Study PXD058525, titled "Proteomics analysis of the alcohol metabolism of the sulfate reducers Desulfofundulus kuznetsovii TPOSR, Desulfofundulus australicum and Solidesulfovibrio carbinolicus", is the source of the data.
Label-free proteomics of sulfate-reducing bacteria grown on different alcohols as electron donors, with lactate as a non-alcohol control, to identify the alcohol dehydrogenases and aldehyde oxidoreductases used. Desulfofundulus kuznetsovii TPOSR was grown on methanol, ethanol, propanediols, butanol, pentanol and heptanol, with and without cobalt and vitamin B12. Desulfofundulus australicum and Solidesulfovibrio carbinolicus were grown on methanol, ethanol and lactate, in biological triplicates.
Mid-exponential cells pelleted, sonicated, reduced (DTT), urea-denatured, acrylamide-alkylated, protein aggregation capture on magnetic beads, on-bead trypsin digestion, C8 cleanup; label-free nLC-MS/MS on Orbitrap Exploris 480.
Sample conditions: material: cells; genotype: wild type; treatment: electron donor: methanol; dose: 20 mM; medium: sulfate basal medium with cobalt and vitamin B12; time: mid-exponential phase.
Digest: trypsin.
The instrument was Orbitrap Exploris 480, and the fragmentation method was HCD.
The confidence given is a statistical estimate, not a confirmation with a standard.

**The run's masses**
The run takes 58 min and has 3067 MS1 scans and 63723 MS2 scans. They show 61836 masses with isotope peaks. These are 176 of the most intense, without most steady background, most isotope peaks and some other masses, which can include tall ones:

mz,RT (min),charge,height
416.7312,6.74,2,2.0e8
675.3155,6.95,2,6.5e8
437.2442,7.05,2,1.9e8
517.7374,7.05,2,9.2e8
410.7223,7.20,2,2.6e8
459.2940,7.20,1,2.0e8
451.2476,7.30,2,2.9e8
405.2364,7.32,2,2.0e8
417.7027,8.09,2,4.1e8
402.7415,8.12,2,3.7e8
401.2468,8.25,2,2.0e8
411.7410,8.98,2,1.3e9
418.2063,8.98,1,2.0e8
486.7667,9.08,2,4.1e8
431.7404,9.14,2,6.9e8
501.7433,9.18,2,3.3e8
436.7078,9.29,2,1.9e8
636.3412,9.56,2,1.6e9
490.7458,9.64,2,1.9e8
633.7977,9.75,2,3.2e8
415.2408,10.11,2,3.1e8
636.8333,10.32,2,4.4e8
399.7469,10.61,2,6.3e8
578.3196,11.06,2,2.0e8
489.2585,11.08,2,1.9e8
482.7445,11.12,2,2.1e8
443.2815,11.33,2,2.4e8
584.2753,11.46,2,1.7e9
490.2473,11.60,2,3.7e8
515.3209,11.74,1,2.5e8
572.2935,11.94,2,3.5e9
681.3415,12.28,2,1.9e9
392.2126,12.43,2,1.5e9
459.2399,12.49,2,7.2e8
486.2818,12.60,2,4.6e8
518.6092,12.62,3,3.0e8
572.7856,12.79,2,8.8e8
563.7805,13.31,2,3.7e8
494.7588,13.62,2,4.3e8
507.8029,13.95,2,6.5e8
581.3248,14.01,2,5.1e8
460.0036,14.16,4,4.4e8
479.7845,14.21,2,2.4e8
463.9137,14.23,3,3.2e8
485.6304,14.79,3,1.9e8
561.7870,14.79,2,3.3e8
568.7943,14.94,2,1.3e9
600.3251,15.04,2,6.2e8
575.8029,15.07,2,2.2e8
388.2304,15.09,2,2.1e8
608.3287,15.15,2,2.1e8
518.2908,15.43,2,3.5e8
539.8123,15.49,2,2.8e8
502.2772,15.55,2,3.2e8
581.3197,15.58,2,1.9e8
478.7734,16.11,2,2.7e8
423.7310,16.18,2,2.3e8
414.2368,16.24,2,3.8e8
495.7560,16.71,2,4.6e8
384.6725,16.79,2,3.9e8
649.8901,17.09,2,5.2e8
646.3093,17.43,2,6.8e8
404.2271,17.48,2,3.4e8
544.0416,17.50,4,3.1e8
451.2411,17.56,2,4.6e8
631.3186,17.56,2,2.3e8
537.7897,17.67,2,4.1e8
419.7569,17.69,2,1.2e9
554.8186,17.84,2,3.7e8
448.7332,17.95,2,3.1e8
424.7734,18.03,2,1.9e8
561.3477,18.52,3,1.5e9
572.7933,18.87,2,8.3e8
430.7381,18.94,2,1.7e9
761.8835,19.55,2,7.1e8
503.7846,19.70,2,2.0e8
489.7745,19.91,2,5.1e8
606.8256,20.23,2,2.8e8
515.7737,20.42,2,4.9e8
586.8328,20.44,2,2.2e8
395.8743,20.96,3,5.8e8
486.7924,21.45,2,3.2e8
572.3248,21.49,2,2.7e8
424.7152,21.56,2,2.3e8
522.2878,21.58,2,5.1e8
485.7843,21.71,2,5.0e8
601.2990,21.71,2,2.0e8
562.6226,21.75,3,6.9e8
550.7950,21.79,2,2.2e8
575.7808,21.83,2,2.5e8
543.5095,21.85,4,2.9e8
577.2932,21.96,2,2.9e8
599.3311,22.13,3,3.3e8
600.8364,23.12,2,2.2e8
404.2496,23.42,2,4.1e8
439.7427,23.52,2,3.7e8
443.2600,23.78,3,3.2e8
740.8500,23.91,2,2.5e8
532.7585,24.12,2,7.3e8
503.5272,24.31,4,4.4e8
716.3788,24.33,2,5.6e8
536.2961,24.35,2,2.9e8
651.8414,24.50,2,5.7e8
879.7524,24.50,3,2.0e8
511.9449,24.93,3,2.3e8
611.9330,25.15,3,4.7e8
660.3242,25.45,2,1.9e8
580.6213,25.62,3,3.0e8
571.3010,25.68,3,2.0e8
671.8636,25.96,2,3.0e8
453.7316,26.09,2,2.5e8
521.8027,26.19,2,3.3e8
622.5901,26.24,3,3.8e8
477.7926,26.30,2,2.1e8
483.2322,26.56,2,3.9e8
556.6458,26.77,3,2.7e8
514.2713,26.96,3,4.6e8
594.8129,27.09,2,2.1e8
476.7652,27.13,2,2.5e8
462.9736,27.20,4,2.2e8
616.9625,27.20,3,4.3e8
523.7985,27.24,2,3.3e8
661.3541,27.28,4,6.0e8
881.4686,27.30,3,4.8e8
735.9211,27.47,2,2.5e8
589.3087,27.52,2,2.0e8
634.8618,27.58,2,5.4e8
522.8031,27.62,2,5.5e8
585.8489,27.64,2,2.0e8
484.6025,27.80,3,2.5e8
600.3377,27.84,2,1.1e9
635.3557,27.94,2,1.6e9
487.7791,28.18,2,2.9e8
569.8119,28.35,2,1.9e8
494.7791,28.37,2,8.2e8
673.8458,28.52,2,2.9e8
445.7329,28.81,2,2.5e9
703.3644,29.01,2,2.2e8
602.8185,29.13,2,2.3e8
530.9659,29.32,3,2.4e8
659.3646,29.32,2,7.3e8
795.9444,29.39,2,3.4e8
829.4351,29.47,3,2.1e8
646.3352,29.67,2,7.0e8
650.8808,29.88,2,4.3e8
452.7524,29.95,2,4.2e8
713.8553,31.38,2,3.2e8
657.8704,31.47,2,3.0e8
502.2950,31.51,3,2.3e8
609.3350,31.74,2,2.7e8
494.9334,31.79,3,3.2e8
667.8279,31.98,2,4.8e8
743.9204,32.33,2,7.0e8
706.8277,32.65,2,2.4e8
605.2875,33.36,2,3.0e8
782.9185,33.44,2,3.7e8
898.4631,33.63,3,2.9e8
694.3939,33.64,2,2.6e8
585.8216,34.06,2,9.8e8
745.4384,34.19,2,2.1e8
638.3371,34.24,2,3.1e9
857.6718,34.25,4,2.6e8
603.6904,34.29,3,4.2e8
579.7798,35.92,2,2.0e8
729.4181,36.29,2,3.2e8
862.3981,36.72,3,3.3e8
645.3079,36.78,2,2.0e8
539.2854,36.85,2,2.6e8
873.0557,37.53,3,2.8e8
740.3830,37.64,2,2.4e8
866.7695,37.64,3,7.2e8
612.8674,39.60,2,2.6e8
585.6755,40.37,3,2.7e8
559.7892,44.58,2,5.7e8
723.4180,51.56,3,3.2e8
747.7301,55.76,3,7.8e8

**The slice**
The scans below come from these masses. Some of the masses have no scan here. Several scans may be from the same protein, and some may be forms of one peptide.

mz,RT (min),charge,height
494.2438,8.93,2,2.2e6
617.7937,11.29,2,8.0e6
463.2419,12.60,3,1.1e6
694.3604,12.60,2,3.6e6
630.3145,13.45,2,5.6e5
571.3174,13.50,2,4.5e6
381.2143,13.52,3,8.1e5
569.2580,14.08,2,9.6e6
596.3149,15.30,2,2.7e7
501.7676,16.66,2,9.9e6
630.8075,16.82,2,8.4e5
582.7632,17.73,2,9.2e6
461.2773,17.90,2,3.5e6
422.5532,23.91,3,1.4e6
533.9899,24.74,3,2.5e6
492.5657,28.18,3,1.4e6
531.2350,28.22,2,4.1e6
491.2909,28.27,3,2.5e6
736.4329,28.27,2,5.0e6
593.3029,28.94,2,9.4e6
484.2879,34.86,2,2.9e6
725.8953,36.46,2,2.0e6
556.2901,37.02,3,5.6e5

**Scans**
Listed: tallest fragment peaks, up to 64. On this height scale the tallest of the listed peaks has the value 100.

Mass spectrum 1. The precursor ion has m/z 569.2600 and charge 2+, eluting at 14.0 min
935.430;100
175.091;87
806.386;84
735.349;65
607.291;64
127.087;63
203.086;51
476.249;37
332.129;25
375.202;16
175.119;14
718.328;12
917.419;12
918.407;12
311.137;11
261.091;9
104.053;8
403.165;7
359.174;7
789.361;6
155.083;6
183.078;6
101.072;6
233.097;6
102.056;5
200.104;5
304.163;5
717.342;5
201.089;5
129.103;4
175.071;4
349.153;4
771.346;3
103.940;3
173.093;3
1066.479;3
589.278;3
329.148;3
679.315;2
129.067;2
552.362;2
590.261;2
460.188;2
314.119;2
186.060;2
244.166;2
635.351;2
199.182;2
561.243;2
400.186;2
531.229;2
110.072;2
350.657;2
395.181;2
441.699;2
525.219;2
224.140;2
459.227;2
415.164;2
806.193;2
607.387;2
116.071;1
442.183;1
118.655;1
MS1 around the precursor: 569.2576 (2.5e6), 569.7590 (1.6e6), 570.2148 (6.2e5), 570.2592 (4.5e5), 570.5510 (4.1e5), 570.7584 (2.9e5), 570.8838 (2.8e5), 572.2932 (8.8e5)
Matched peaks:
| m/z | ion |
|---|---|
| 175.119 | y(1) +R |
| 304.163 | y(2) +E |
| 375.202 | y(3) +A |
| 476.249 | y(4) +T |
| 607.291 | y(5) +M |
| 735.349 | y(6) +Q |
| 806.386 | y(7) +A |
| 935.430 | y(8) +E |
| 1066.479 | y(9) +M |
| 203.086 | b(2) +AM |
| 332.129 | b(3) +E |
| 403.165 | b(4) +A |
| 531.229 | b(5) +Q |
| 459.227 | y(4)-NH3 |
| 589.278 | y(5)-H2O |
| 590.261 | y(5)-NH3 |
| 717.342 | y(6)-H2O |
| 718.328 | y(6)-NH3 |
| 359.174 | y(6)-H2O 2+ |
| 789.361 | y(7)-NH3 |
| 395.181 | y(7)-NH3 2+ |
| 917.419 | y(8)-H2O |
| 918.407 | y(8)-NH3 |
| 314.119 | b(3)-H2O |
| 175.091 | a(2) |
| 155.083 | internal-TA-H2O |
| 173.093 | internal-TA |
| 183.078 | internal-EA-H2O |
| 200.104 | internal-AQ |
| 201.089 | internal-EA |
| 233.097 | internal-MT |
| 261.091 | internal-ME |
| 311.137 | internal-EAQ-H2O |
| 329.148 | internal-EAQ |
| 460.188 | internal-MEAQ |
| 101.072 | Imm-Q |
| 102.056 | Imm-E |
| 104.053 | Imm-M |
Possible identities: {"AMEAQMTAER": "99%"}

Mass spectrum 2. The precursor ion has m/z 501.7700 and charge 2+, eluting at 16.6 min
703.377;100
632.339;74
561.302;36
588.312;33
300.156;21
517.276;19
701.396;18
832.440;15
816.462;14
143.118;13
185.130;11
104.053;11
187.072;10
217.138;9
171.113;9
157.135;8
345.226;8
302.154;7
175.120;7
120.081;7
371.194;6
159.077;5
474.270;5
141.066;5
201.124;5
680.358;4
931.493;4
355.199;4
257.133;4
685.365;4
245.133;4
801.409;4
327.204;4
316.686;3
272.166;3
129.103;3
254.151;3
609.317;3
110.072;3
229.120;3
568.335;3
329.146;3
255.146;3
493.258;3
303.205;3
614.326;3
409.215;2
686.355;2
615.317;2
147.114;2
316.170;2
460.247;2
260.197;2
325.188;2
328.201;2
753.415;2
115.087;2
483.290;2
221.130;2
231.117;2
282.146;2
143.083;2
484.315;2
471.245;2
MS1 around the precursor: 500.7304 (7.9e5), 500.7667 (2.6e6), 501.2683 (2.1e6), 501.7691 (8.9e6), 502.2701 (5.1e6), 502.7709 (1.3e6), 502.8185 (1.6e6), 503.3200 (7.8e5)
Matched peaks:
| m/z | ion |
|---|---|
| 175.120 | y(1) +R |
| 345.226 | y(3) +GL |
| 474.270 | y(4) +E |
| 561.302 | y(5) +S |
| 632.339 | y(6) +A |
| 703.377 | y(7) +A |
| 816.462 | y(8) +I |
| 931.493 | y(9) +D |
| 187.072 | b(2) +AD |
| 300.156 | b(3) +I |
| 371.194 | b(4) +A |
| 328.201 | y(3)-NH3 |
| 614.326 | y(6)-H2O |
| 615.317 | y(6)-NH3 |
| 685.365 | y(7)-H2O |
| 686.355 | y(7)-NH3 |
| 282.146 | b(3)-H2O |
| 159.077 | a(2) |
| 493.258 | precursor-NH3 2+ |
| 115.087 | internal-AA-CO |
| 143.083 | internal-AA |
| 143.118 | internal-GL-CO |
| 157.135 | internal-IA-CO |
| 171.113 | internal-GL |
| 185.130 | internal-IA |
| 201.124 | internal-DI-CO |
| 229.120 | internal-DI |
Possible identities: {"ADIAASEGLR": "99%"}

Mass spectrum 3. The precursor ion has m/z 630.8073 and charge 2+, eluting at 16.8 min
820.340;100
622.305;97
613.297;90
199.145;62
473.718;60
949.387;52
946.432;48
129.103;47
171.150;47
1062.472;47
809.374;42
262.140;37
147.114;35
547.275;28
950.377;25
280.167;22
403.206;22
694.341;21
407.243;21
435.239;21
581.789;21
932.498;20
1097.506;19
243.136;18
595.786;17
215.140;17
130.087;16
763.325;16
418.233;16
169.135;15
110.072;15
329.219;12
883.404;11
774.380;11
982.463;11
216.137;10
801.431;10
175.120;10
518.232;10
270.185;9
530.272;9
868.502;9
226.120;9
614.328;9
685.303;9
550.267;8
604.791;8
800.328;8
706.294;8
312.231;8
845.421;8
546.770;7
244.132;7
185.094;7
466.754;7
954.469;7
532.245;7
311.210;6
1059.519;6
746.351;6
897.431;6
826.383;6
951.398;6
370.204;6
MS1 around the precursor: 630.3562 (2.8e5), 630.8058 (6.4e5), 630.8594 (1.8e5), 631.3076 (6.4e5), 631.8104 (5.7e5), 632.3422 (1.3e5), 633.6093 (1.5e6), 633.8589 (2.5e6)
Matched peaks:
| m/z | ion |
|---|---|
| 175.120 | y(1) +R |
| 403.206 | y(4) +GNG |
| 518.232 | y(5) +D |
| 706.294 | y(7) +GM |
| 763.325 | y(8) +G |
| 820.340 | y(9) +G |
| 949.387 | y(10) +E |
| 1062.472 | y(11) +L |
| 199.145 | b(2) +VV |
| 312.231 | b(3) +L |
| 897.431 | b(10)-H2O |
| 171.150 | a(2) |
Possible identities: {"VVLEGGGMDGNGR": "99%"}

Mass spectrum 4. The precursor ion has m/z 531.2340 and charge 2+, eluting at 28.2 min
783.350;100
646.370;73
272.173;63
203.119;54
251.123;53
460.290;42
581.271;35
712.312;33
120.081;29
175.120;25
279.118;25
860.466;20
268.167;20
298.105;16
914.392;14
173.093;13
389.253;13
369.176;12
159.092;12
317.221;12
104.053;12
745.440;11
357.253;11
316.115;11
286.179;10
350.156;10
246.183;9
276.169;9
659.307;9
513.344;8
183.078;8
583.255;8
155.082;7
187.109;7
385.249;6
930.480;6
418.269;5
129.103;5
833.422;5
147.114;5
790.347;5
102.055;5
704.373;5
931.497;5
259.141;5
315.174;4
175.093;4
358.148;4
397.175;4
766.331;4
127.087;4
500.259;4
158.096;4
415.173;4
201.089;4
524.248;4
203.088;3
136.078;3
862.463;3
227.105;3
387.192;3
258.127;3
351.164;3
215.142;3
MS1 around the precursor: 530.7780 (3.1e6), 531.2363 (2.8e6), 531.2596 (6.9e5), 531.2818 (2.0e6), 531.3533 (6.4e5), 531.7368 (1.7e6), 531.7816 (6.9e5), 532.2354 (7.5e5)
Matched peaks:
| m/z | ion |
|---|---|
| 175.120 | y(1) +R |
| 524.248 | y(4) +SFD |
| 581.271 | y(5) +G |
| 712.312 | y(6) +M |
| 783.350 | y(7) +A |
| 914.392 | y(8) +M |
| 279.118 | b(2) +FM |
| 350.156 | b(3) +A |
| 158.096 | y(1)-NH3 |
| 251.123 | a(2) |
| 104.053 | Imm-M |
| 120.081 | Imm-F |
Possible identities: {"FMAMGSFDR": "99%"}
Likely also present: EADVWAITR, charge 2, m/z 530.78; its peaks: b(2) 201.089, y(2) 276.169, b(3) 316.115, y(3) 389.253, y(4) 460.290, y(5) 646.370, y(6) 745.440, y(7) 860.466

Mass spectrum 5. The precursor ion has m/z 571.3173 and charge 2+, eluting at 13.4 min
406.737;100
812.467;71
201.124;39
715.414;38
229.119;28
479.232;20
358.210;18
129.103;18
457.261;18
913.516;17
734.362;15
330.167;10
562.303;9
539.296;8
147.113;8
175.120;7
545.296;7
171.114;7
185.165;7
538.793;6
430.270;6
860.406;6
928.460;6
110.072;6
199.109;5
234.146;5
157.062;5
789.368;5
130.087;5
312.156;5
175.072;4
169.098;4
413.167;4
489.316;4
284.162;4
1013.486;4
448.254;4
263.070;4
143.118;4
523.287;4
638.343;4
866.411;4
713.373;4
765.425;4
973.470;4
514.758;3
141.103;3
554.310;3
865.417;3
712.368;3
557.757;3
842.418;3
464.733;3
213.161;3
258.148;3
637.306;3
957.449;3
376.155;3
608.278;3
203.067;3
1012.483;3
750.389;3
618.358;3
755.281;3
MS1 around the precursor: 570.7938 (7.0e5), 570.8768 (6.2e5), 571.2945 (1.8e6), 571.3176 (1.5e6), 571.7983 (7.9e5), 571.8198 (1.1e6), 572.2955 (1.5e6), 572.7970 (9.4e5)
Matched peaks:
| m/z | ion |
|---|---|
| 175.120 | y(1) +R |
| 489.316 | y(4) +SVK |
| 618.358 | y(5) +E |
| 715.414 | y(6) +P |
| 358.210 | y(6) 2+ |
| 812.467 | y(7) +P |
| 406.737 | y(7) 2+ |
| 913.516 | y(8) +T |
| 457.261 | y(8) 2+ |
| 229.119 | b(2) +DI |
| 330.167 | b(3) +T |
| 448.254 | y(8)-H2O 2+ |
| 312.156 | b(3)-H2O |
| 201.124 | a(2) |
| 171.114 | internal-TP-CO |
| 199.109 | internal-TP |
Possible identities: {"DITPPESVKR": "99%"}
Likely also present: M(ox)DLNKFTQK, charge 2, m/z 570.79; its peaks: y(1) 147.113, b(2) 263.070, b(3) 376.155, y(4) 523.287, y(6) 765.425, b(7) 866.411

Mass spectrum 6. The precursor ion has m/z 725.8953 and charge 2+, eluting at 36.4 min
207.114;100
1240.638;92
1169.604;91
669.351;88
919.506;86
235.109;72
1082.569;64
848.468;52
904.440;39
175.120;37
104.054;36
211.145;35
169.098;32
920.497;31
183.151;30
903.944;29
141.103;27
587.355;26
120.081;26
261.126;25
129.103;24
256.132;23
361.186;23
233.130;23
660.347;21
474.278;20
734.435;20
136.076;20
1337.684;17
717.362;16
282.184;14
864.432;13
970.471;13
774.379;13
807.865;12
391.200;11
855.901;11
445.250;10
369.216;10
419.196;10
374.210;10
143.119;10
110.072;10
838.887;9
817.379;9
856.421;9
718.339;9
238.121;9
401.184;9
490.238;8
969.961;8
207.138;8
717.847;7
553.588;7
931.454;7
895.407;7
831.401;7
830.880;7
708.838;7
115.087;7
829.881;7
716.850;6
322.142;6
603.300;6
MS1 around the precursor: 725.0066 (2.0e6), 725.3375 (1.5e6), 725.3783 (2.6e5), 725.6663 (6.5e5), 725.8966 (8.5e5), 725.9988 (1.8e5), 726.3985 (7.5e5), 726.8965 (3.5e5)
Matched peaks:
| m/z | ion |
|---|---|
| 175.120 | y(1) +R |
| 361.186 | y(3) +AD |
| 587.355 | y(5) +LI |
| 848.468 | y(7) +NF |
| 919.506 | y(8) +A |
| 1082.569 | y(9) +Y |
| 1169.604 | y(10) +S |
| 1240.638 | y(11) +A |
| 1337.684 | y(12) +P |
| 669.351 | y(12) 2+ |
| 211.145 | b(2) +LP |
| 282.184 | b(3) +A |
| 369.216 | b(4) +S |
| 717.362 | b(7) +YAN |
| 864.432 | b(8) +F |
| 660.347 | y(12)-H2O 2+ |
| 183.151 | a(2) |
| 141.103 | internal-PA-CO |
| 169.098 | internal-PA |
| 207.114 | internal-YA-CO |
| 235.109 | internal-YA |
| 238.121 | internal-PAS-H2O |
| 256.132 | internal-PAS |
| 322.142 | internal-ASY |
| 419.196 | internal-PASY |
| 120.081 | Imm-F |
| 136.076 | Imm-Y |
Possible identities: {"LPASYANFLIADR": "99%"}

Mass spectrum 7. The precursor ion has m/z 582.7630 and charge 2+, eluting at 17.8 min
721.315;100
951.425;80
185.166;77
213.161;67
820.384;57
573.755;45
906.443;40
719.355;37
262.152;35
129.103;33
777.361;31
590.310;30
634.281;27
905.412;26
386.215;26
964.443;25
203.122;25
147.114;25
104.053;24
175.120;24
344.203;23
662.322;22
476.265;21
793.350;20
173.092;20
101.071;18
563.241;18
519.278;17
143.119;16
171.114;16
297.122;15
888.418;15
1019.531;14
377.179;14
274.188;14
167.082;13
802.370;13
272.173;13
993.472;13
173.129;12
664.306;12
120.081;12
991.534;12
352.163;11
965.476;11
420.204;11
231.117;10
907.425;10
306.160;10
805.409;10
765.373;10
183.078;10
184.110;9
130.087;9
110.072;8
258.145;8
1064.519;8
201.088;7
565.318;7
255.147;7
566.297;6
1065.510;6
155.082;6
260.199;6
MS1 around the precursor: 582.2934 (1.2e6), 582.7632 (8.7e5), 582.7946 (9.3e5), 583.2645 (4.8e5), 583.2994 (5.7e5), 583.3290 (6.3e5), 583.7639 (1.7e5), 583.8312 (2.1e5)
Matched peaks:
| m/z | ion |
|---|---|
| 175.120 | y(1) +R |
| 306.160 | y(2) +M |
| 420.204 | y(3) +N |
| 519.278 | y(4) +V |
| 590.310 | y(5) +A |
| 719.355 | y(6) +E |
| 907.425 | y(8) +GM |
| 964.443 | y(9) +G |
| 201.088 | b(2) +EA |
| 183.078 | b(2)-H2O |
| 297.122 | b(4)-H2O |
| 173.092 | a(2) |
| 573.755 | precursor-H2O 2+ |
| 104.053 | Imm-M |
Possible identities: {"EAGGMEAVNMR": "99%"}

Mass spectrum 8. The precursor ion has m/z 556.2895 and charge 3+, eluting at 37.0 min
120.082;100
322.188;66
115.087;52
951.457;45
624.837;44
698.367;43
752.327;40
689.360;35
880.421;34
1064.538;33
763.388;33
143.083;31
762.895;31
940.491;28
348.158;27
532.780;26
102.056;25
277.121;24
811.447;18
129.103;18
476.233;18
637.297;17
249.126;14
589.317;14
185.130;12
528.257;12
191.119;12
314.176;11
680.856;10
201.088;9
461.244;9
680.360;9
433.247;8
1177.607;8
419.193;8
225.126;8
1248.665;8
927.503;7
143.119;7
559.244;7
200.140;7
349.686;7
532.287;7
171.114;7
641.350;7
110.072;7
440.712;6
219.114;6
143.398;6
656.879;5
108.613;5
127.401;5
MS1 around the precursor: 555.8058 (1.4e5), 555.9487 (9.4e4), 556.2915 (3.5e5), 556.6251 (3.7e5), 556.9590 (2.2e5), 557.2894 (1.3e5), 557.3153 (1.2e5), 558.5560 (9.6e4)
Matched peaks:
| m/z | ion |
|---|---|
| 322.188 | y(2) +FR |
| 219.114 | y(3) 2+ +D |
| 637.297 | y(5) +AE |
| 752.327 | y(6) +D |
| 880.421 | y(7) +K |
| 440.712 | y(7) 2+ |
| 951.457 | y(8) +A |
| 476.233 | y(8) 2+ |
| 1064.538 | y(9) +L |
| 532.780 | y(9) 2+ |
| 589.317 | y(10) 2+ +I |
| 1248.665 | y(11) +A |
| 624.837 | y(11) 2+ |
| 689.360 | y(12) 2+ +E |
| 762.895 | y(13) 2+ +F |
| 143.083 | b(2) +AA |
| 419.193 | b(4) +FE |
| 680.360 | y(12)-H2O 2+ |
| 115.087 | a(2) |
| 185.130 | internal-AI |
| 200.140 | internal-AK |
| 201.088 | internal-EA |
| 249.126 | internal-FE-CO |
| 277.121 | internal-FE |
| 314.176 | internal-EAI |
| 348.158 | internal-AFE |
| 461.244 | internal-FEAI |
| 102.056 | Imm-E |
| 120.082 | Imm-F |
| 680.856 | y(12)-H2O 2+ 13C |
Possible identities: {"AAFEAILAKDAEDFR": "99%"}

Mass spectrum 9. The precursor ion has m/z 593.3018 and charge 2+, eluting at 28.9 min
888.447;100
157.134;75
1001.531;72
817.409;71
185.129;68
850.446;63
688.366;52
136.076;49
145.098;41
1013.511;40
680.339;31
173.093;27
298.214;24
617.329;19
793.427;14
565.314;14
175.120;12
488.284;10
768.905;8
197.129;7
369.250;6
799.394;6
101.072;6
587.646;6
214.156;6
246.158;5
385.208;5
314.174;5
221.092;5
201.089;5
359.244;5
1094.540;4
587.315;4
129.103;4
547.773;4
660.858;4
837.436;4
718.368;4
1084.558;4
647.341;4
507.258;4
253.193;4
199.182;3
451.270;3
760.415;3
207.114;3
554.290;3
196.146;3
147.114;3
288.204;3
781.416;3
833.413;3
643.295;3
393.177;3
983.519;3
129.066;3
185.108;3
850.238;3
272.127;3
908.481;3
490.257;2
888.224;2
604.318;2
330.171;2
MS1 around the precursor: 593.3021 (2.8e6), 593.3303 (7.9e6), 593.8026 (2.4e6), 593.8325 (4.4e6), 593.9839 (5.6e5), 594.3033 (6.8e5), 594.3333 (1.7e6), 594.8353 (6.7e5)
Matched peaks:
| m/z | ion |
|---|---|
| 175.120 | y(1) +R |
| 288.204 | y(2) +L |
| 451.270 | y(3) +Y |
| 565.314 | y(4) +N |
| 680.339 | y(5) +D |
| 793.427 | y(6) +I |
| 850.446 | y(7) +G |
| 1013.511 | y(8) +Y |
| 507.258 | y(8) 2+ |
| 1084.558 | y(9) +A |
| 173.093 | b(2) +TA |
| 393.177 | b(4) +YG |
| 833.413 | y(7)-NH3 |
| 145.098 | a(2) |
| 136.076 | Imm-Y |
Possible identities: {"TAYGIDNYLR": "99%"}
Likely also present: AILAEAEEIAR, charge 2, m/z 593.33; its peaks: b(2) 185.129, y(2) 246.158, b(3) 298.214, y(3) 359.244, b(4) 369.250, y(4) 488.284, y(5) 617.329, y(6) 688.366, y(7) 817.409, y(8) 888.447, y(9) 1001.531

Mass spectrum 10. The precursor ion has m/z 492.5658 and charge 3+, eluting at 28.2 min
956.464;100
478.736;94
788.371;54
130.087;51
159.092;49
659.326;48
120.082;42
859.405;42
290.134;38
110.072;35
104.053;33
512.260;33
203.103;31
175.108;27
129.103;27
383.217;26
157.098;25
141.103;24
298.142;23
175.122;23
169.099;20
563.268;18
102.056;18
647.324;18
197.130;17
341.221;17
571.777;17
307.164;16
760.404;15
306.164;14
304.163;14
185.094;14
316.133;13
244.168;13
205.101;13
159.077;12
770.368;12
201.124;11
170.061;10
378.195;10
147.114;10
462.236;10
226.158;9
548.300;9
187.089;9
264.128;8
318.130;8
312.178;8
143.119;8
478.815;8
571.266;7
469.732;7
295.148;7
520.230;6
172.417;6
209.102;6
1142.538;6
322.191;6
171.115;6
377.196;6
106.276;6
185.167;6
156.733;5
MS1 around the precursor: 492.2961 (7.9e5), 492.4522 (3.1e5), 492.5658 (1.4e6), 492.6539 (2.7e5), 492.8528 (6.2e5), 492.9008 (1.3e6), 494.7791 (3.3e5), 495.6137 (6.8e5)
Matched peaks:
| m/z | ion |
|---|---|
| 175.122 | y(1) +R |
| 312.178 | y(2) +H |
| 383.217 | y(3) +A |
| 512.260 | y(4) +E |
| 659.326 | y(5) +F |
| 788.371 | y(6) +E |
| 859.405 | y(7) +A |
| 956.464 | y(8) +P |
| 478.736 | y(8) 2+ |
| 1142.538 | y(9) +W |
| 571.777 | y(9) 2+ |
| 203.103 | b(2) +TT |
| 520.230 | b(4) +MW |
| 295.148 | y(2)-NH3 |
| 770.368 | y(6)-H2O |
| 469.732 | y(8)-H2O 2+ |
| 563.268 | y(9)-NH3 2+ |
| 185.094 | b(2)-H2O |
| 316.133 | b(3)-H2O |
| 175.108 | a(2) |
| 141.103 | internal-PA-CO |
| 169.099 | internal-PA |
| 209.102 | internal-AH |
| 290.134 | internal-MW-CO |
| 298.142 | internal-PAE |
| 318.130 | internal-MW |
| 102.056 | Imm-E |
| 104.053 | Imm-M |
| 110.072 | Imm-H |
| 120.082 | Imm-F |
| 159.092 | Imm-W |
Possible identities: {"TTMWPAEFEAHR": "99%"}

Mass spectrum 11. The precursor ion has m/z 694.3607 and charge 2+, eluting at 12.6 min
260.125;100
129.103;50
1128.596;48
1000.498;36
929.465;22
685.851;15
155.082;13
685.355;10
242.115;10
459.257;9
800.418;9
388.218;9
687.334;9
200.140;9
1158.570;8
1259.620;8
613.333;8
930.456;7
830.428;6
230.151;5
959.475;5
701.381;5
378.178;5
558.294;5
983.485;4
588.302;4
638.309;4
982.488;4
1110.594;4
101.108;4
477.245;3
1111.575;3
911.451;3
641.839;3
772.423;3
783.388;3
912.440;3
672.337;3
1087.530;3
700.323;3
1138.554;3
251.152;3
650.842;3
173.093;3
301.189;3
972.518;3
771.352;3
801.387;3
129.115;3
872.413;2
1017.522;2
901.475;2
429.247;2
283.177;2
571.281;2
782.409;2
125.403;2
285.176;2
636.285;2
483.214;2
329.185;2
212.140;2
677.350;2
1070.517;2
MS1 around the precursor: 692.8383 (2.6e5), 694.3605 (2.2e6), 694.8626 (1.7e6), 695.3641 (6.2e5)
Matched peaks:
| m/z | ion |
|---|---|
| 260.125 | y(3) +PGS |
| 388.218 | y(4) +K |
| 459.257 | y(5) +A |
| 588.302 | y(6) +E |
| 701.381 | y(7) +L |
| 830.428 | y(8) +E |
| 959.475 | y(9) +E |
| 1087.530 | y(10) +Q |
| 1158.570 | y(11) +A |
| 1259.620 | y(12) +T |
| 230.151 | b(2) +KT |
| 301.189 | b(3) +A |
| 429.247 | b(4) +Q |
| 558.294 | b(5) +E |
| 687.334 | b(6) +E |
| 800.418 | b(7) +L |
| 929.465 | b(8) +E |
| 1000.498 | b(9) +A |
| 1128.596 | b(10) +K |
| 613.333 | b(11) 2+ +P |
| 641.839 | b(12) 2+ +G |
| 242.115 | y(3)-H2O |
| 571.281 | y(6)-NH3 |
| 1070.517 | y(10)-NH3 |
| 212.140 | b(2)-H2O |
| 283.177 | b(3)-H2O |
| 782.409 | b(7)-H2O |
| 783.388 | b(7)-NH3 |
| 911.451 | b(8)-H2O |
| 912.440 | b(8)-NH3 |
| 982.488 | b(9)-H2O |
| 1110.594 | b(10)-H2O |
| 1111.575 | b(10)-NH3 |
| 101.108 | a(1) |
| 772.423 | a(7) |
| 685.355 | precursor-H2O 2+ |
| 685.851 | precursor-NH3 2+ |
| 155.082 | internal-PG |
| 173.093 | internal-TA |
| 200.140 | internal-AK |
| 329.185 | internal-EAK |
| 983.485 | b(9)-H2O 13C |
Possible identities: {"KTAQEELEAKPGS": "99%"}

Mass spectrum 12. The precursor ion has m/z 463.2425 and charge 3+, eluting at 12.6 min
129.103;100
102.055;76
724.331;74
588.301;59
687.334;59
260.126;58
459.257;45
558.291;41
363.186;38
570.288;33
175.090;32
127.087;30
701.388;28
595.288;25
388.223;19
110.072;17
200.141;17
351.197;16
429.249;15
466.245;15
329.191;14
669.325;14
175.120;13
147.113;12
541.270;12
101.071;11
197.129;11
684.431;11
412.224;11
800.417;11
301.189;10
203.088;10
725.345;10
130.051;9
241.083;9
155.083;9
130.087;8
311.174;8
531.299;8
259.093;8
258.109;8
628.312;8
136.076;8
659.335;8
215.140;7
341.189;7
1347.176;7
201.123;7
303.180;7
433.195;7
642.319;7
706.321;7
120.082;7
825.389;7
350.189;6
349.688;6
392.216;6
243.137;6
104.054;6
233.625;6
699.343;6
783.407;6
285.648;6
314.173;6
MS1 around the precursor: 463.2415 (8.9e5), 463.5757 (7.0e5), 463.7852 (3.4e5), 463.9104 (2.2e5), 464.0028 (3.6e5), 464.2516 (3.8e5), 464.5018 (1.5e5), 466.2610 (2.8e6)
Same neutral mass as scan 11, at another charge and at about the same time. Shared peaks include scan 11's b(5), b(6), b(7), y(3), y(4), y(5), y(6) and y(7).
Matched peaks:
| m/z | ion |
|---|---|
| 260.126 | y(3) +PGS |
| 388.223 | y(4) +K |
| 459.257 | y(5) +A |
| 588.301 | y(6) +E |
| 701.388 | y(7) +L |
| 351.197 | y(7) 2+ |
| 363.186 | y(10) 3+ +QEE |
| 301.189 | b(3) +KTA |
| 429.249 | b(4) +Q |
| 558.291 | b(5) +E |
| 687.334 | b(6) +E |
| 800.417 | b(7) +L |
| 570.288 | y(6)-H2O |
| 285.648 | y(6)-H2O 2+ |
| 412.224 | b(4)-NH3 |
| 541.270 | b(5)-NH3 |
| 669.325 | b(6)-H2O |
| 314.173 | internal-LEA |
| 101.071 | Imm-Q |
| 102.055 | Imm-E |
Possible identities: {"KTAQEELEAKPGS": "99%"}

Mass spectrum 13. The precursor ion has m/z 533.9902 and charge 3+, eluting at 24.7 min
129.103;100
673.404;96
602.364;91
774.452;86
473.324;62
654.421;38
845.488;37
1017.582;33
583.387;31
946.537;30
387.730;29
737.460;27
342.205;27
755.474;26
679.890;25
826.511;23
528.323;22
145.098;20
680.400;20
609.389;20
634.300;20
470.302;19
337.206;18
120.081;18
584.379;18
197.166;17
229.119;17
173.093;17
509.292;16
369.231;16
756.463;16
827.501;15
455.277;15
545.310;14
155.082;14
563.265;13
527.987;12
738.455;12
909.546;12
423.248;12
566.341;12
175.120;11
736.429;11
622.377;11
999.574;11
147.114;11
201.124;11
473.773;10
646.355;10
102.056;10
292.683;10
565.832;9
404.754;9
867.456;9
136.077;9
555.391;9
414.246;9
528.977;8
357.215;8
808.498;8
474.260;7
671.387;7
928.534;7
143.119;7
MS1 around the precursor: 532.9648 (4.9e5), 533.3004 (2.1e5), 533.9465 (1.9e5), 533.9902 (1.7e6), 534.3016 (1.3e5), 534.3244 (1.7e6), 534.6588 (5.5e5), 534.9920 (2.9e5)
Matched peaks:
| m/z | ion |
|---|---|
| 147.114 | y(1) +K |
| 473.324 | y(4) +GIR |
| 602.364 | y(5) +E |
| 673.404 | y(6) +A |
| 337.206 | y(6) 2+ |
| 774.452 | y(7) +T |
| 387.730 | y(7) 2+ |
| 845.488 | y(8) +A |
| 423.248 | y(8) 2+ |
| 946.537 | y(9) +T |
| 473.773 | y(9) 2+ |
| 1017.582 | y(10) +A |
| 509.292 | y(10) 2+ |
| 565.832 | y(11) 2+ +I |
| 622.377 | y(12) 2+ +L |
| 679.890 | y(13) 2+ +D |
| 736.429 | y(14) 2+ +I |
| 357.215 | b(3) +KID |
| 470.302 | b(4) +L |
| 583.387 | b(5) +I |
| 654.421 | b(6) +A |
| 755.474 | b(7) +T |
| 826.511 | b(8) +A |
| 129.103 | y(1)-H2O |
| 292.683 | y(5)-H2O 2+ |
| 414.246 | y(8)-H2O 2+ |
| 928.534 | y(9)-H2O |
| 999.574 | y(10)-H2O |
| 737.460 | b(7)-H2O |
| 369.231 | b(7)-H2O 2+ |
| 808.498 | b(8)-H2O |
| 404.754 | b(8)-H2O 2+ |
| 909.546 | b(9)-H2O |
| 455.277 | b(9)-H2O 2+ |
| 555.391 | a(5) |
| 527.987 | precursor-H2O 3+ |
| 145.098 | internal-AT-CO |
| 155.082 | internal-AT-H2O |
| 173.093 | internal-AT |
| 201.124 | internal-ID-CO |
| 229.119 | internal-ID |
| 342.205 | internal-IDL |
| 102.056 | Imm-E |
| 528.323 | precursor-H2O 3+ 13C |
Possible identities: {"KIDLIATATAEGIRK": "99%"}

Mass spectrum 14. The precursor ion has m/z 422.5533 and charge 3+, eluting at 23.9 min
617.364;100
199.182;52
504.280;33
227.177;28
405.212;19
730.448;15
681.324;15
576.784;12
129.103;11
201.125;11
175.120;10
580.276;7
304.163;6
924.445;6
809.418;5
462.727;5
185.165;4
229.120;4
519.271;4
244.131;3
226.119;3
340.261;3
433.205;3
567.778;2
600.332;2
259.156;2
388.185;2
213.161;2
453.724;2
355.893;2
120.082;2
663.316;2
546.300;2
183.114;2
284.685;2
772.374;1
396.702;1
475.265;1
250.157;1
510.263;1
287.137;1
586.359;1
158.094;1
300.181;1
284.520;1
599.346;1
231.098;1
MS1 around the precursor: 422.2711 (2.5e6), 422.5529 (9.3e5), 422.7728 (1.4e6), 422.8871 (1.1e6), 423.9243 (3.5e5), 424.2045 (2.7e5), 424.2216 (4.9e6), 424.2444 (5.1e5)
Matched peaks:
| m/z | ion |
|---|---|
| 175.120 | y(1) +R |
| 304.163 | y(2) +E |
| 433.205 | y(3) +E |
| 580.276 | y(4) +F |
| 681.324 | y(5) +T |
| 809.418 | y(6) +K |
| 405.212 | y(6) 2+ |
| 924.445 | y(7) +D |
| 462.727 | y(7) 2+ |
| 519.271 | y(8) 2+ +L |
| 576.784 | y(9) 2+ +D |
| 229.120 | b(2) +ID |
| 158.094 | y(1)-NH3 |
| 287.137 | y(2)-NH3 |
| 663.316 | y(5)-H2O |
| 396.702 | y(6)-NH3 2+ |
| 453.724 | y(7)-H2O 2+ |
| 510.263 | y(8)-H2O 2+ |
| 567.778 | y(9)-H2O 2+ |
| 201.125 | a(2) |
| 120.082 | Imm-F |
Possible identities: {"IDLDKTFEER": "99%"}

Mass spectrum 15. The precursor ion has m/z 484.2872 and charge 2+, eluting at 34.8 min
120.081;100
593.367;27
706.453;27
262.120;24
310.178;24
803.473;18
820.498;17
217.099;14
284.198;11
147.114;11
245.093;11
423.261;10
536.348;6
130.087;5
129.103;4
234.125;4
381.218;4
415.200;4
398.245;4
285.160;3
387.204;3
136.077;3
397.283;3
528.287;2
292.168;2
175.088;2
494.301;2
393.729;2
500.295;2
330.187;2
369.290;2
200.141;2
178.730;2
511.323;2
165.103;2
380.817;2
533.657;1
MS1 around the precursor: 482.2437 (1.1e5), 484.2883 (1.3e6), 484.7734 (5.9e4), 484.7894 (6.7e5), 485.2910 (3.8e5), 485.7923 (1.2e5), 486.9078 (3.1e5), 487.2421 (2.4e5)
Matched peaks:
| m/z | ion |
|---|---|
| 147.114 | y(1) +K |
| 310.178 | y(2) +Y |
| 423.261 | y(3) +L |
| 536.348 | y(4) +L |
| 593.367 | y(5) +G |
| 706.453 | y(6) +L |
| 820.498 | y(7) +N |
| 262.120 | b(2) +FN |
| 129.103 | y(1)-H2O |
| 130.087 | y(1)-NH3 |
| 292.168 | y(2)-H2O |
| 803.473 | y(7)-NH3 |
| 245.093 | b(2)-NH3 |
| 415.200 | b(4)-NH3 |
| 528.287 | b(5)-NH3 |
| 234.125 | a(2) |
| 284.198 | internal-LGL |
| 397.283 | internal-LGLL |
| 398.245 | internal-NLGL |
| 120.081 | Imm-F |
| 136.077 | Imm-Y |
Possible identities: {"FNLGLLYK": "99%"}

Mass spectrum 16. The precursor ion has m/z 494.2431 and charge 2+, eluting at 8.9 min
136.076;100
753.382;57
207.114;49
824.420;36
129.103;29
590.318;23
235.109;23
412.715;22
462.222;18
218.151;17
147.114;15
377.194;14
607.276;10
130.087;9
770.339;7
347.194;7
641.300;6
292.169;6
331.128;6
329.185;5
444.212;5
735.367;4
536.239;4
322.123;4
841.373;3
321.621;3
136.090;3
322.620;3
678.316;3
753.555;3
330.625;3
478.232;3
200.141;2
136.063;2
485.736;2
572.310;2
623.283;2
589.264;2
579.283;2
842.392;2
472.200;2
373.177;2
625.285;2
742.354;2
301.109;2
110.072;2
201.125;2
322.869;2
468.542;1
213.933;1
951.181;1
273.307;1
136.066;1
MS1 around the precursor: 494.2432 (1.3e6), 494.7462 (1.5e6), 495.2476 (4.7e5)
Matched peaks:
| m/z | ion |
|---|---|
| 147.114 | y(1) +K |
| 218.151 | y(2) +A |
| 347.194 | y(3) +E |
| 462.222 | y(4) +D |
| 590.318 | y(5) +K |
| 753.382 | y(6) +Y |
| 377.194 | y(6) 2+ |
| 824.420 | y(7) +A |
| 412.715 | y(7) 2+ |
| 235.109 | b(2) +YA |
| 641.300 | b(5) +YKD |
| 770.339 | b(6) +E |
| 841.373 | b(7) +A |
| 129.103 | y(1)-H2O |
| 130.087 | y(1)-NH3 |
| 200.141 | y(2)-H2O |
| 201.125 | y(2)-NH3 |
| 329.185 | y(3)-H2O |
| 444.212 | y(4)-H2O |
| 572.310 | y(5)-H2O |
| 735.367 | y(6)-H2O |
| 623.283 | b(5)-H2O |
| 207.114 | a(2) |
| 485.736 | precursor-NH3 2+ |
| 292.169 | internal-YK |
| 373.177 | internal-KDE |
| 478.232 | internal-AYKD |
| 536.239 | internal-YKDE |
| 136.076 | Imm-Y |
Possible identities: {"YAYKDEAK": "99%"}

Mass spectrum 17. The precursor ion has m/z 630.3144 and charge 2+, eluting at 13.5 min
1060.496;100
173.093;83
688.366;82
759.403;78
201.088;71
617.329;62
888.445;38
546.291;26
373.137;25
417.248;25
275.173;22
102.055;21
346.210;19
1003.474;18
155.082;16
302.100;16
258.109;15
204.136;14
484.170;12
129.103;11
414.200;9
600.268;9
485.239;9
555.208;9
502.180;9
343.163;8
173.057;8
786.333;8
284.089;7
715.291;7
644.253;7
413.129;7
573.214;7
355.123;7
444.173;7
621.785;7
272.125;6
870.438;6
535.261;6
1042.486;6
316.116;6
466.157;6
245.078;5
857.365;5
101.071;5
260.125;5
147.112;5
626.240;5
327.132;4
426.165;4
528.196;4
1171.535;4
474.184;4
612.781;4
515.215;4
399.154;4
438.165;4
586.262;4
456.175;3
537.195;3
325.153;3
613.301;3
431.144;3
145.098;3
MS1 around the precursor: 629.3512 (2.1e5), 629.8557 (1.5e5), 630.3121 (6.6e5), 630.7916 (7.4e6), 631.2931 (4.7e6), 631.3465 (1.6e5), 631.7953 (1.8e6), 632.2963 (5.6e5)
Matched peaks:
| m/z | ion |
|---|---|
| 260.125 | y(3) +PGS |
| 173.093 | b(2) +TA |
| 535.261 | y(10)-H2O 2+ |
| 155.082 | b(2)-H2O |
| 145.098 | a(2) |
| 621.785 | precursor-NH3 2+ |
| 101.071 | Imm-Q |
| 102.055 | Imm-E |
Possible identities: {"TAQEELEAKPGS": "60%"}

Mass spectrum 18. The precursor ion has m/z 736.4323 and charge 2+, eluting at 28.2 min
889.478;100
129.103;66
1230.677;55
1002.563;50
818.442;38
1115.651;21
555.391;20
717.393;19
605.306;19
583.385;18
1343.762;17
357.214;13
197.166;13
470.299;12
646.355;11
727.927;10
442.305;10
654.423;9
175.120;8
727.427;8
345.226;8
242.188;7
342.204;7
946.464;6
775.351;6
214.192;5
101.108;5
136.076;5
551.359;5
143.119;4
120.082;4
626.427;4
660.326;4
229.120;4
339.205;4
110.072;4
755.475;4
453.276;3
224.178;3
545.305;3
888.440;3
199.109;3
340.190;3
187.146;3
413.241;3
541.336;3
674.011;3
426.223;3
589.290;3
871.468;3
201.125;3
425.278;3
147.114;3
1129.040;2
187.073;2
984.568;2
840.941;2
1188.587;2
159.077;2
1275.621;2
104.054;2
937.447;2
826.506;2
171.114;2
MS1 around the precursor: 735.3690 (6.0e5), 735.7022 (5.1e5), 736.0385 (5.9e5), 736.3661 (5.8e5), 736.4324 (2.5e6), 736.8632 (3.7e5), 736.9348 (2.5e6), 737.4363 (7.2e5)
Relative to scan 13, this peptide measures about 128.10 Da lighter. Shared peaks include that scan's b(3), b(4), b(5), b(6), b(7) and b(8). Moved by the same mass: scan 13's y(4) to 345.226 (y(3) here), y(6) to 545.305 (y(5) here), y(7) to 646.355 (y(6) here), y(8) to 717.393 (y(7) here), y(9) to 818.442 (y(8) here).
Matched peaks:
| m/z | ion |
|---|---|
| 175.120 | y(1) +R |
| 345.226 | y(3) +GI |
| 545.305 | y(5) +AE |
| 646.355 | y(6) +T |
| 717.393 | y(7) +A |
| 818.442 | y(8) +T |
| 889.478 | y(9) +A |
| 1002.563 | y(10) +I |
| 1115.651 | y(11) +L |
| 1230.677 | y(12) +D |
| 1343.762 | y(13) +I |
| 242.188 | b(2) +KI |
| 357.214 | b(3) +D |
| 470.299 | b(4) +L |
| 583.385 | b(5) +I |
| 654.423 | b(6) +A |
| 755.475 | b(7) +T |
| 826.506 | b(8) +A |
| 871.468 | y(9)-H2O |
| 224.178 | b(2)-H2O |
| 339.205 | b(3)-H2O |
| 340.190 | b(3)-NH3 |
| 453.276 | b(4)-NH3 |
| 101.108 | a(1) |
| 214.192 | a(2) |
| 442.305 | a(4) |
| 555.391 | a(5) |
| 626.427 | a(6) |
| 727.427 | precursor-H2O 2+ |
| 143.119 | internal-GI-CO |
| 171.114 | internal-GI |
| 201.125 | internal-ID-CO |
| 229.120 | internal-ID |
| 342.204 | internal-IDL |
| 413.241 | internal-DLIA |
| 727.927 | precursor-H2O 2+ 13C |
Possible identities: {"KIDLIATATAEGIR": "99%"}
Likely also present: GEKGMADKLSGELLDAYHNR, charge 3, m/z 735.37; its peaks: b(2) 187.073, y(3) 426.223, y(4) 589.290, y(5) 660.326, y(6) 775.351, y(7) 888.440

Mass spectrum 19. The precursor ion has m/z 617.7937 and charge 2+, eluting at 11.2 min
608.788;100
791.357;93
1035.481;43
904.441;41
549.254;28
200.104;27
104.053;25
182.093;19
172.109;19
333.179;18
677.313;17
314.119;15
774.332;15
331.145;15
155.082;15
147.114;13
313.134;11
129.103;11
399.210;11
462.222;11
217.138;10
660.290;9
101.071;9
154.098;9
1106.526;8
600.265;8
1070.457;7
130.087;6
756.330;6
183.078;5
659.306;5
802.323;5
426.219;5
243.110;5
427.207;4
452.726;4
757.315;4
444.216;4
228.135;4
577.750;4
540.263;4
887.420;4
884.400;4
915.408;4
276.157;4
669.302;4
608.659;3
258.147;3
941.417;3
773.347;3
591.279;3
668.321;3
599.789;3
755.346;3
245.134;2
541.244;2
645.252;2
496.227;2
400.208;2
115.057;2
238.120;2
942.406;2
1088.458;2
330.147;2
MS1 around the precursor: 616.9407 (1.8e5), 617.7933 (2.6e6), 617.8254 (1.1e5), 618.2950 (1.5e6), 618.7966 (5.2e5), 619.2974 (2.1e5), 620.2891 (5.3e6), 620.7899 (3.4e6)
Matched peaks:
| m/z | ion |
|---|---|
| 147.114 | y(1) +K |
| 276.157 | y(2) +E |
| 333.179 | y(3) +G |
| 462.222 | y(4) +E |
| 549.254 | y(5) +S |
| 677.313 | y(6) +Q |
| 791.357 | y(7) +N |
| 904.441 | y(8) +I |
| 452.726 | y(8) 2+ |
| 1035.481 | y(9) +M |
| 1106.526 | y(10) +A |
| 200.104 | b(2) +QA |
| 331.145 | b(3) +M |
| 129.103 | y(1)-H2O |
| 130.087 | y(1)-NH3 |
| 258.147 | y(2)-H2O |
| 444.216 | y(4)-H2O |
| 659.306 | y(6)-H2O |
| 660.290 | y(6)-NH3 |
| 773.347 | y(7)-H2O |
| 774.332 | y(7)-NH3 |
| 887.420 | y(8)-NH3 |
| 182.093 | b(2)-H2O |
| 183.078 | b(2)-NH3 |
| 313.134 | b(3)-H2O |
| 314.119 | b(3)-NH3 |
| 426.219 | b(4)-H2O |
| 427.207 | b(4)-NH3 |
| 540.263 | b(5)-H2O |
| 541.244 | b(5)-NH3 |
| 668.321 | b(6)-H2O |
| 669.302 | b(6)-NH3 |
| 884.400 | b(8)-H2O |
| 941.417 | b(9)-H2O |
| 942.406 | b(9)-NH3 |
| 1070.457 | b(10)-H2O |
| 101.071 | a(1) |
| 172.109 | a(2) |
| 608.788 | precursor-H2O 2+ |
| 217.138 | internal-MI-CO |
| 228.135 | internal-IN |
| 243.110 | internal-NQ |
| 245.134 | internal-MI |
| 104.053 | Imm-M |
Possible identities: {"QAMINQSEGEK": "99%"}

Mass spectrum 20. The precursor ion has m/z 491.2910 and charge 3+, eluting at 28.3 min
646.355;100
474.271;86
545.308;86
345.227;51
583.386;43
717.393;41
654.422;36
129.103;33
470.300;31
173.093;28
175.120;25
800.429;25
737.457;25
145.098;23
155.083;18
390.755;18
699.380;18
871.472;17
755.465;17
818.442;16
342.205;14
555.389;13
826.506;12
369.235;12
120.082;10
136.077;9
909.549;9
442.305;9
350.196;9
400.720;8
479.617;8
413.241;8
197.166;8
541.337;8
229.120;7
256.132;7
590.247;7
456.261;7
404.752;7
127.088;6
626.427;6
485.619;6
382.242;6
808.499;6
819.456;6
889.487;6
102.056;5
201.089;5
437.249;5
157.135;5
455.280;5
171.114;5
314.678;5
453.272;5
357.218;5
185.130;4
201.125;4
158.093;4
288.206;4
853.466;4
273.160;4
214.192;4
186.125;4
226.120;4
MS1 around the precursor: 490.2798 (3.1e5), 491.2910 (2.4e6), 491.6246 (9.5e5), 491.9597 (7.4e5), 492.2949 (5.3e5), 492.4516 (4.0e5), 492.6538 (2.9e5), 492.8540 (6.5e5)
Same neutral mass as scan 18, at another charge and at about the same time. Recurring here: scan 18's b(8), y(1), y(3), y(5), y(6), y(7), y(8) and y(9).
Matched peaks:
| m/z | ion |
|---|---|
| 175.120 | y(1) +R |
| 288.206 | y(2) +I |
| 345.227 | y(3) +G |
| 474.271 | y(4) +E |
| 545.308 | y(5) +A |
| 273.160 | y(5) 2+ |
| 646.355 | y(6) +T |
| 717.393 | y(7) +A |
| 818.442 | y(8) +T |
| 889.487 | y(9) +A |
| 357.218 | b(3) +KID |
| 470.300 | b(4) +L |
| 583.386 | b(5) +I |
| 654.422 | b(6) +A |
| 755.465 | b(7) +T |
| 826.506 | b(8) +A |
| 158.093 | y(1)-NH3 |
| 456.261 | y(4)-H2O |
| 314.678 | y(6)-H2O 2+ |
| 699.380 | y(7)-H2O |
| 350.196 | y(7)-H2O 2+ |
| 800.429 | y(8)-H2O |
| 400.720 | y(8)-H2O 2+ |
| 871.472 | y(9)-H2O |
| 453.272 | b(4)-NH3 |
| 737.457 | b(7)-H2O |
| 369.235 | b(7)-H2O 2+ |
| 808.499 | b(8)-H2O |
| 404.752 | b(8)-H2O 2+ |
| 909.549 | b(9)-H2O |
| 455.280 | b(9)-H2O 2+ |
| 214.192 | a(2) |
| 442.305 | a(4) |
| 555.389 | a(5) |
| 626.427 | a(6) |
| 485.619 | precursor-NH3 3+ |
| 145.098 | internal-AT-CO |
| 155.083 | internal-AT-H2O |
| 157.135 | internal-IA-CO |
| 171.114 | internal-GI |
| 173.093 | internal-AT |
| 185.130 | internal-IA |
| 201.089 | internal-AE |
| 201.125 | internal-ID-CO |
| 229.120 | internal-ID |
| 342.205 | internal-IDL |
| 413.241 | internal-DLIA |
| 102.056 | Imm-E |
Possible identities: {"KIDLIATATAEGIR": "99%"}

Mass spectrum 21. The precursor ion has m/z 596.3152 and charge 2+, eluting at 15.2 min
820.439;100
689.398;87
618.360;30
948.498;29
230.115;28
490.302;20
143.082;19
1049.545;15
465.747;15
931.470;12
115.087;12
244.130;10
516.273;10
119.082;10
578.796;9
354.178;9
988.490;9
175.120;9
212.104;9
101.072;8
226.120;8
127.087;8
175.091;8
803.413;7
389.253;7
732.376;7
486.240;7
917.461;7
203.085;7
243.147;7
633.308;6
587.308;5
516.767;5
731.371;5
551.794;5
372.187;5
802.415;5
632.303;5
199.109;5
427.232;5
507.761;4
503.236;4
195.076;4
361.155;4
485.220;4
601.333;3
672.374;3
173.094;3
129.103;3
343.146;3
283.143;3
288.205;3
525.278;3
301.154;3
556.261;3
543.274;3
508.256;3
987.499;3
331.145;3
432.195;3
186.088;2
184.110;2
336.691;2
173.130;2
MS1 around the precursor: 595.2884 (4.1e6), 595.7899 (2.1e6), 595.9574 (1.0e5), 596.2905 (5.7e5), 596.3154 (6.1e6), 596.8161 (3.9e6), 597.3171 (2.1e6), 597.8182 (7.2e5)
Matched peaks:
| m/z | ion |
|---|---|
| 175.120 | y(1) +R |
| 288.205 | y(2) +L |
| 389.253 | y(3) +T |
| 490.302 | y(4) +T |
| 618.360 | y(5) +Q |
| 689.398 | y(6) +A |
| 820.439 | y(7) +M |
| 948.498 | y(8) +Q |
| 1049.545 | y(9) +T |
| 525.278 | y(9) 2+ |
| 143.082 | b(2) +AA |
| 244.130 | b(3) +T |
| 372.187 | b(4) +Q |
| 503.236 | b(5) +M |
| 601.333 | y(5)-NH3 |
| 672.374 | y(6)-NH3 |
| 336.691 | y(6)-NH3 2+ |
| 803.413 | y(7)-NH3 |
| 931.470 | y(8)-NH3 |
| 465.747 | y(8)-H2O 2+ |
| 516.273 | y(9)-H2O 2+ |
| 516.767 | y(9)-NH3 2+ |
| 551.794 | y(10)-H2O 2+ |
| 226.120 | b(3)-H2O |
| 354.178 | b(4)-H2O |
| 485.220 | b(5)-H2O |
| 556.261 | b(6)-H2O |
| 115.087 | a(2) |
| 587.308 | precursor-H2O 2+ |
| 173.094 | internal-AT |
| 175.091 | internal-MA-CO |
| 203.085 | internal-MA |
| 212.104 | internal-TQ-H2O |
| 230.115 | internal-TQ |
| 283.143 | internal-ATQ-H2O |
| 301.154 | internal-ATQ |
| 331.145 | internal-QMA |
| 343.146 | internal-TQM-H2O |
| 361.155 | internal-TQM |
| 432.195 | internal-ATQM |
| 101.072 | Imm-Q |
Possible identities: {"AATQMAQTTLR": "99%"}

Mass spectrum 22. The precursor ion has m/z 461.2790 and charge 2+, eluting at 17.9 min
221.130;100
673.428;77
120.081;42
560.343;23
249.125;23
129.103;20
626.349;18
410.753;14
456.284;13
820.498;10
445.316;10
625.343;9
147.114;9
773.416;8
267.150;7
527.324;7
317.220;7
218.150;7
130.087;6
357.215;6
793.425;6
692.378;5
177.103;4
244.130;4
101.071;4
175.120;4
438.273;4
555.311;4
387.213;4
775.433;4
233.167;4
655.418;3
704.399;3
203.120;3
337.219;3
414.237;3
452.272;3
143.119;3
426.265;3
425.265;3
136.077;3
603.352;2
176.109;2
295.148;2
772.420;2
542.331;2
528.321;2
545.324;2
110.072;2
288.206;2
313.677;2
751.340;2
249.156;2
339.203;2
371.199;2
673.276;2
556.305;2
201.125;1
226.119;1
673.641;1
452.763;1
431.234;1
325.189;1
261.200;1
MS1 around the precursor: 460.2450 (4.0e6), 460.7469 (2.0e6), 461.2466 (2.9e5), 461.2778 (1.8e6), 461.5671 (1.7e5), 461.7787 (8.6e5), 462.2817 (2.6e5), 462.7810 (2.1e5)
Matched peaks:
| m/z | ion |
|---|---|
| 147.114 | y(1) +K |
| 218.150 | y(2) +A |
| 317.220 | y(3) +V |
| 445.316 | y(4) +K |
| 560.343 | y(5) +D |
| 673.428 | y(6) +L |
| 337.219 | y(6) 2+ |
| 820.498 | y(7) +F |
| 410.753 | y(7) 2+ |
| 249.125 | b(2) +TF |
| 704.399 | b(6) |
| 775.433 | b(7) +A |
| 129.103 | y(1)-H2O |
| 130.087 | y(1)-NH3 |
| 201.125 | y(2)-NH3 |
| 542.331 | y(5)-H2O |
| 655.418 | y(6)-H2O |
| 221.130 | a(2) |
| 452.272 | precursor-H2O 2+ |
| 452.763 | precursor-NH3 2+ |
| 244.130 | internal-DK |
| 357.215 | internal-LDK |
| 414.237 | internal-DKVA |
| 456.284 | internal-LDKV |
| 120.081 | Imm-F |
Possible identities: {"TFLDKVAK": "99%"}

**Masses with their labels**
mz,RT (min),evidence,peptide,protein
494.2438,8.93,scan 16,YAYKDEAK,Uncharacterized protein (A0A4P6HM43)
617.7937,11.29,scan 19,QAMINQSEGEK,Paraslipin (A0A4P6HPM9)
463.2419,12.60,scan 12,KTAQEELEAKPGS,Uncharacterized protein (A0A4P6HM43)
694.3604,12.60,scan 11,KTAQEELEAKPGS,Uncharacterized protein (A0A4P6HM43)
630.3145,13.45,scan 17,TAQEELEAKPGS (uncertain),"Uncharacterized protein (A0A4P6HM43), if the peptide is right"
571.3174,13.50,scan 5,DITPPESVKR,Paraslipin (A0A4P6HPM9)
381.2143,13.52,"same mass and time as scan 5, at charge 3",DITPPESVKR,Paraslipin (A0A4P6HPM9)
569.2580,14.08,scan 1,AMEAQMTAER,Paraslipin (A0A4P6HPM9)
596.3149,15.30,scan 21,AATQMAQTTLR,Paraslipin (A0A4P6HPM9)
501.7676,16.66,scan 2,ADIAASEGLR,Paraslipin (A0A4P6HPM9)
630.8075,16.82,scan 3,VVLEGGGMDGNGR,Agmatine deiminase (A0A4P6HFS0)
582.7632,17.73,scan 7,EAGGMEAVNMR,Paraslipin (A0A4P6HPM9)
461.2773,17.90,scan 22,TFLDKVAK,Uncharacterized protein (A0A4P6HM43)
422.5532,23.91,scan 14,IDLDKTFEER,Paraslipin (A0A4P6HPM9)
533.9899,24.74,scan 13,KIDLIATATAEGIRK,Paraslipin (A0A4P6HPM9)
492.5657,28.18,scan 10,TTMWPAEFEAHR,Agmatine deiminase (A0A4P6HFS0)
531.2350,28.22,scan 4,FMAMGSFDR,Uncharacterized protein (A0A4P6HM43)
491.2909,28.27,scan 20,KIDLIATATAEGIR,Paraslipin (A0A4P6HPM9)
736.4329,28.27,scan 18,KIDLIATATAEGIR,Paraslipin (A0A4P6HPM9)
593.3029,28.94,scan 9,TAYGIDNYLR,Paraslipin (A0A4P6HPM9)
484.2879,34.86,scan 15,FNLGLLYK,Uncharacterized protein (A0A4P6HM43)
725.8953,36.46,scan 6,LPASYANFLIADR,Agmatine deiminase (A0A4P6HFS0)
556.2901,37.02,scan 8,AAFEAILAKDAEDFR,Uncharacterized protein (A0A4P6HM43)

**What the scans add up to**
- Scans 1, 2, 5, 7, 9, 13, 14, 18, 19, 20 and 21: 10 peptides of Paraslipin (C3Y92_19245, A0A4P6HPM9, Solidesulfovibrio carbinolicus). These scans cover residues 100-120, 126-135, 164-183, 187-207, 231-245 and 252-262 of its 310 residues.
- Scans 3, 6 and 10: 3 peptides of Agmatine deiminase (C3Y92_00430, A0A4P6HFS0, Solidesulfovibrio carbinolicus). These scans cover residues 2-13, 148-160 and 280-292 of its 345 residues.
- Scans 4, 8, 11, 12, 15, 16 and 22: 6 peptides of Uncharacterized protein (C3Y92_10805, A0A4P6HM43, Solidesulfovibrio carbinolicus). These scans cover residues 93-101, 104-111, 138-152, 155-170 and 190-202 of its 202 residues. Scan 17 may belong here too.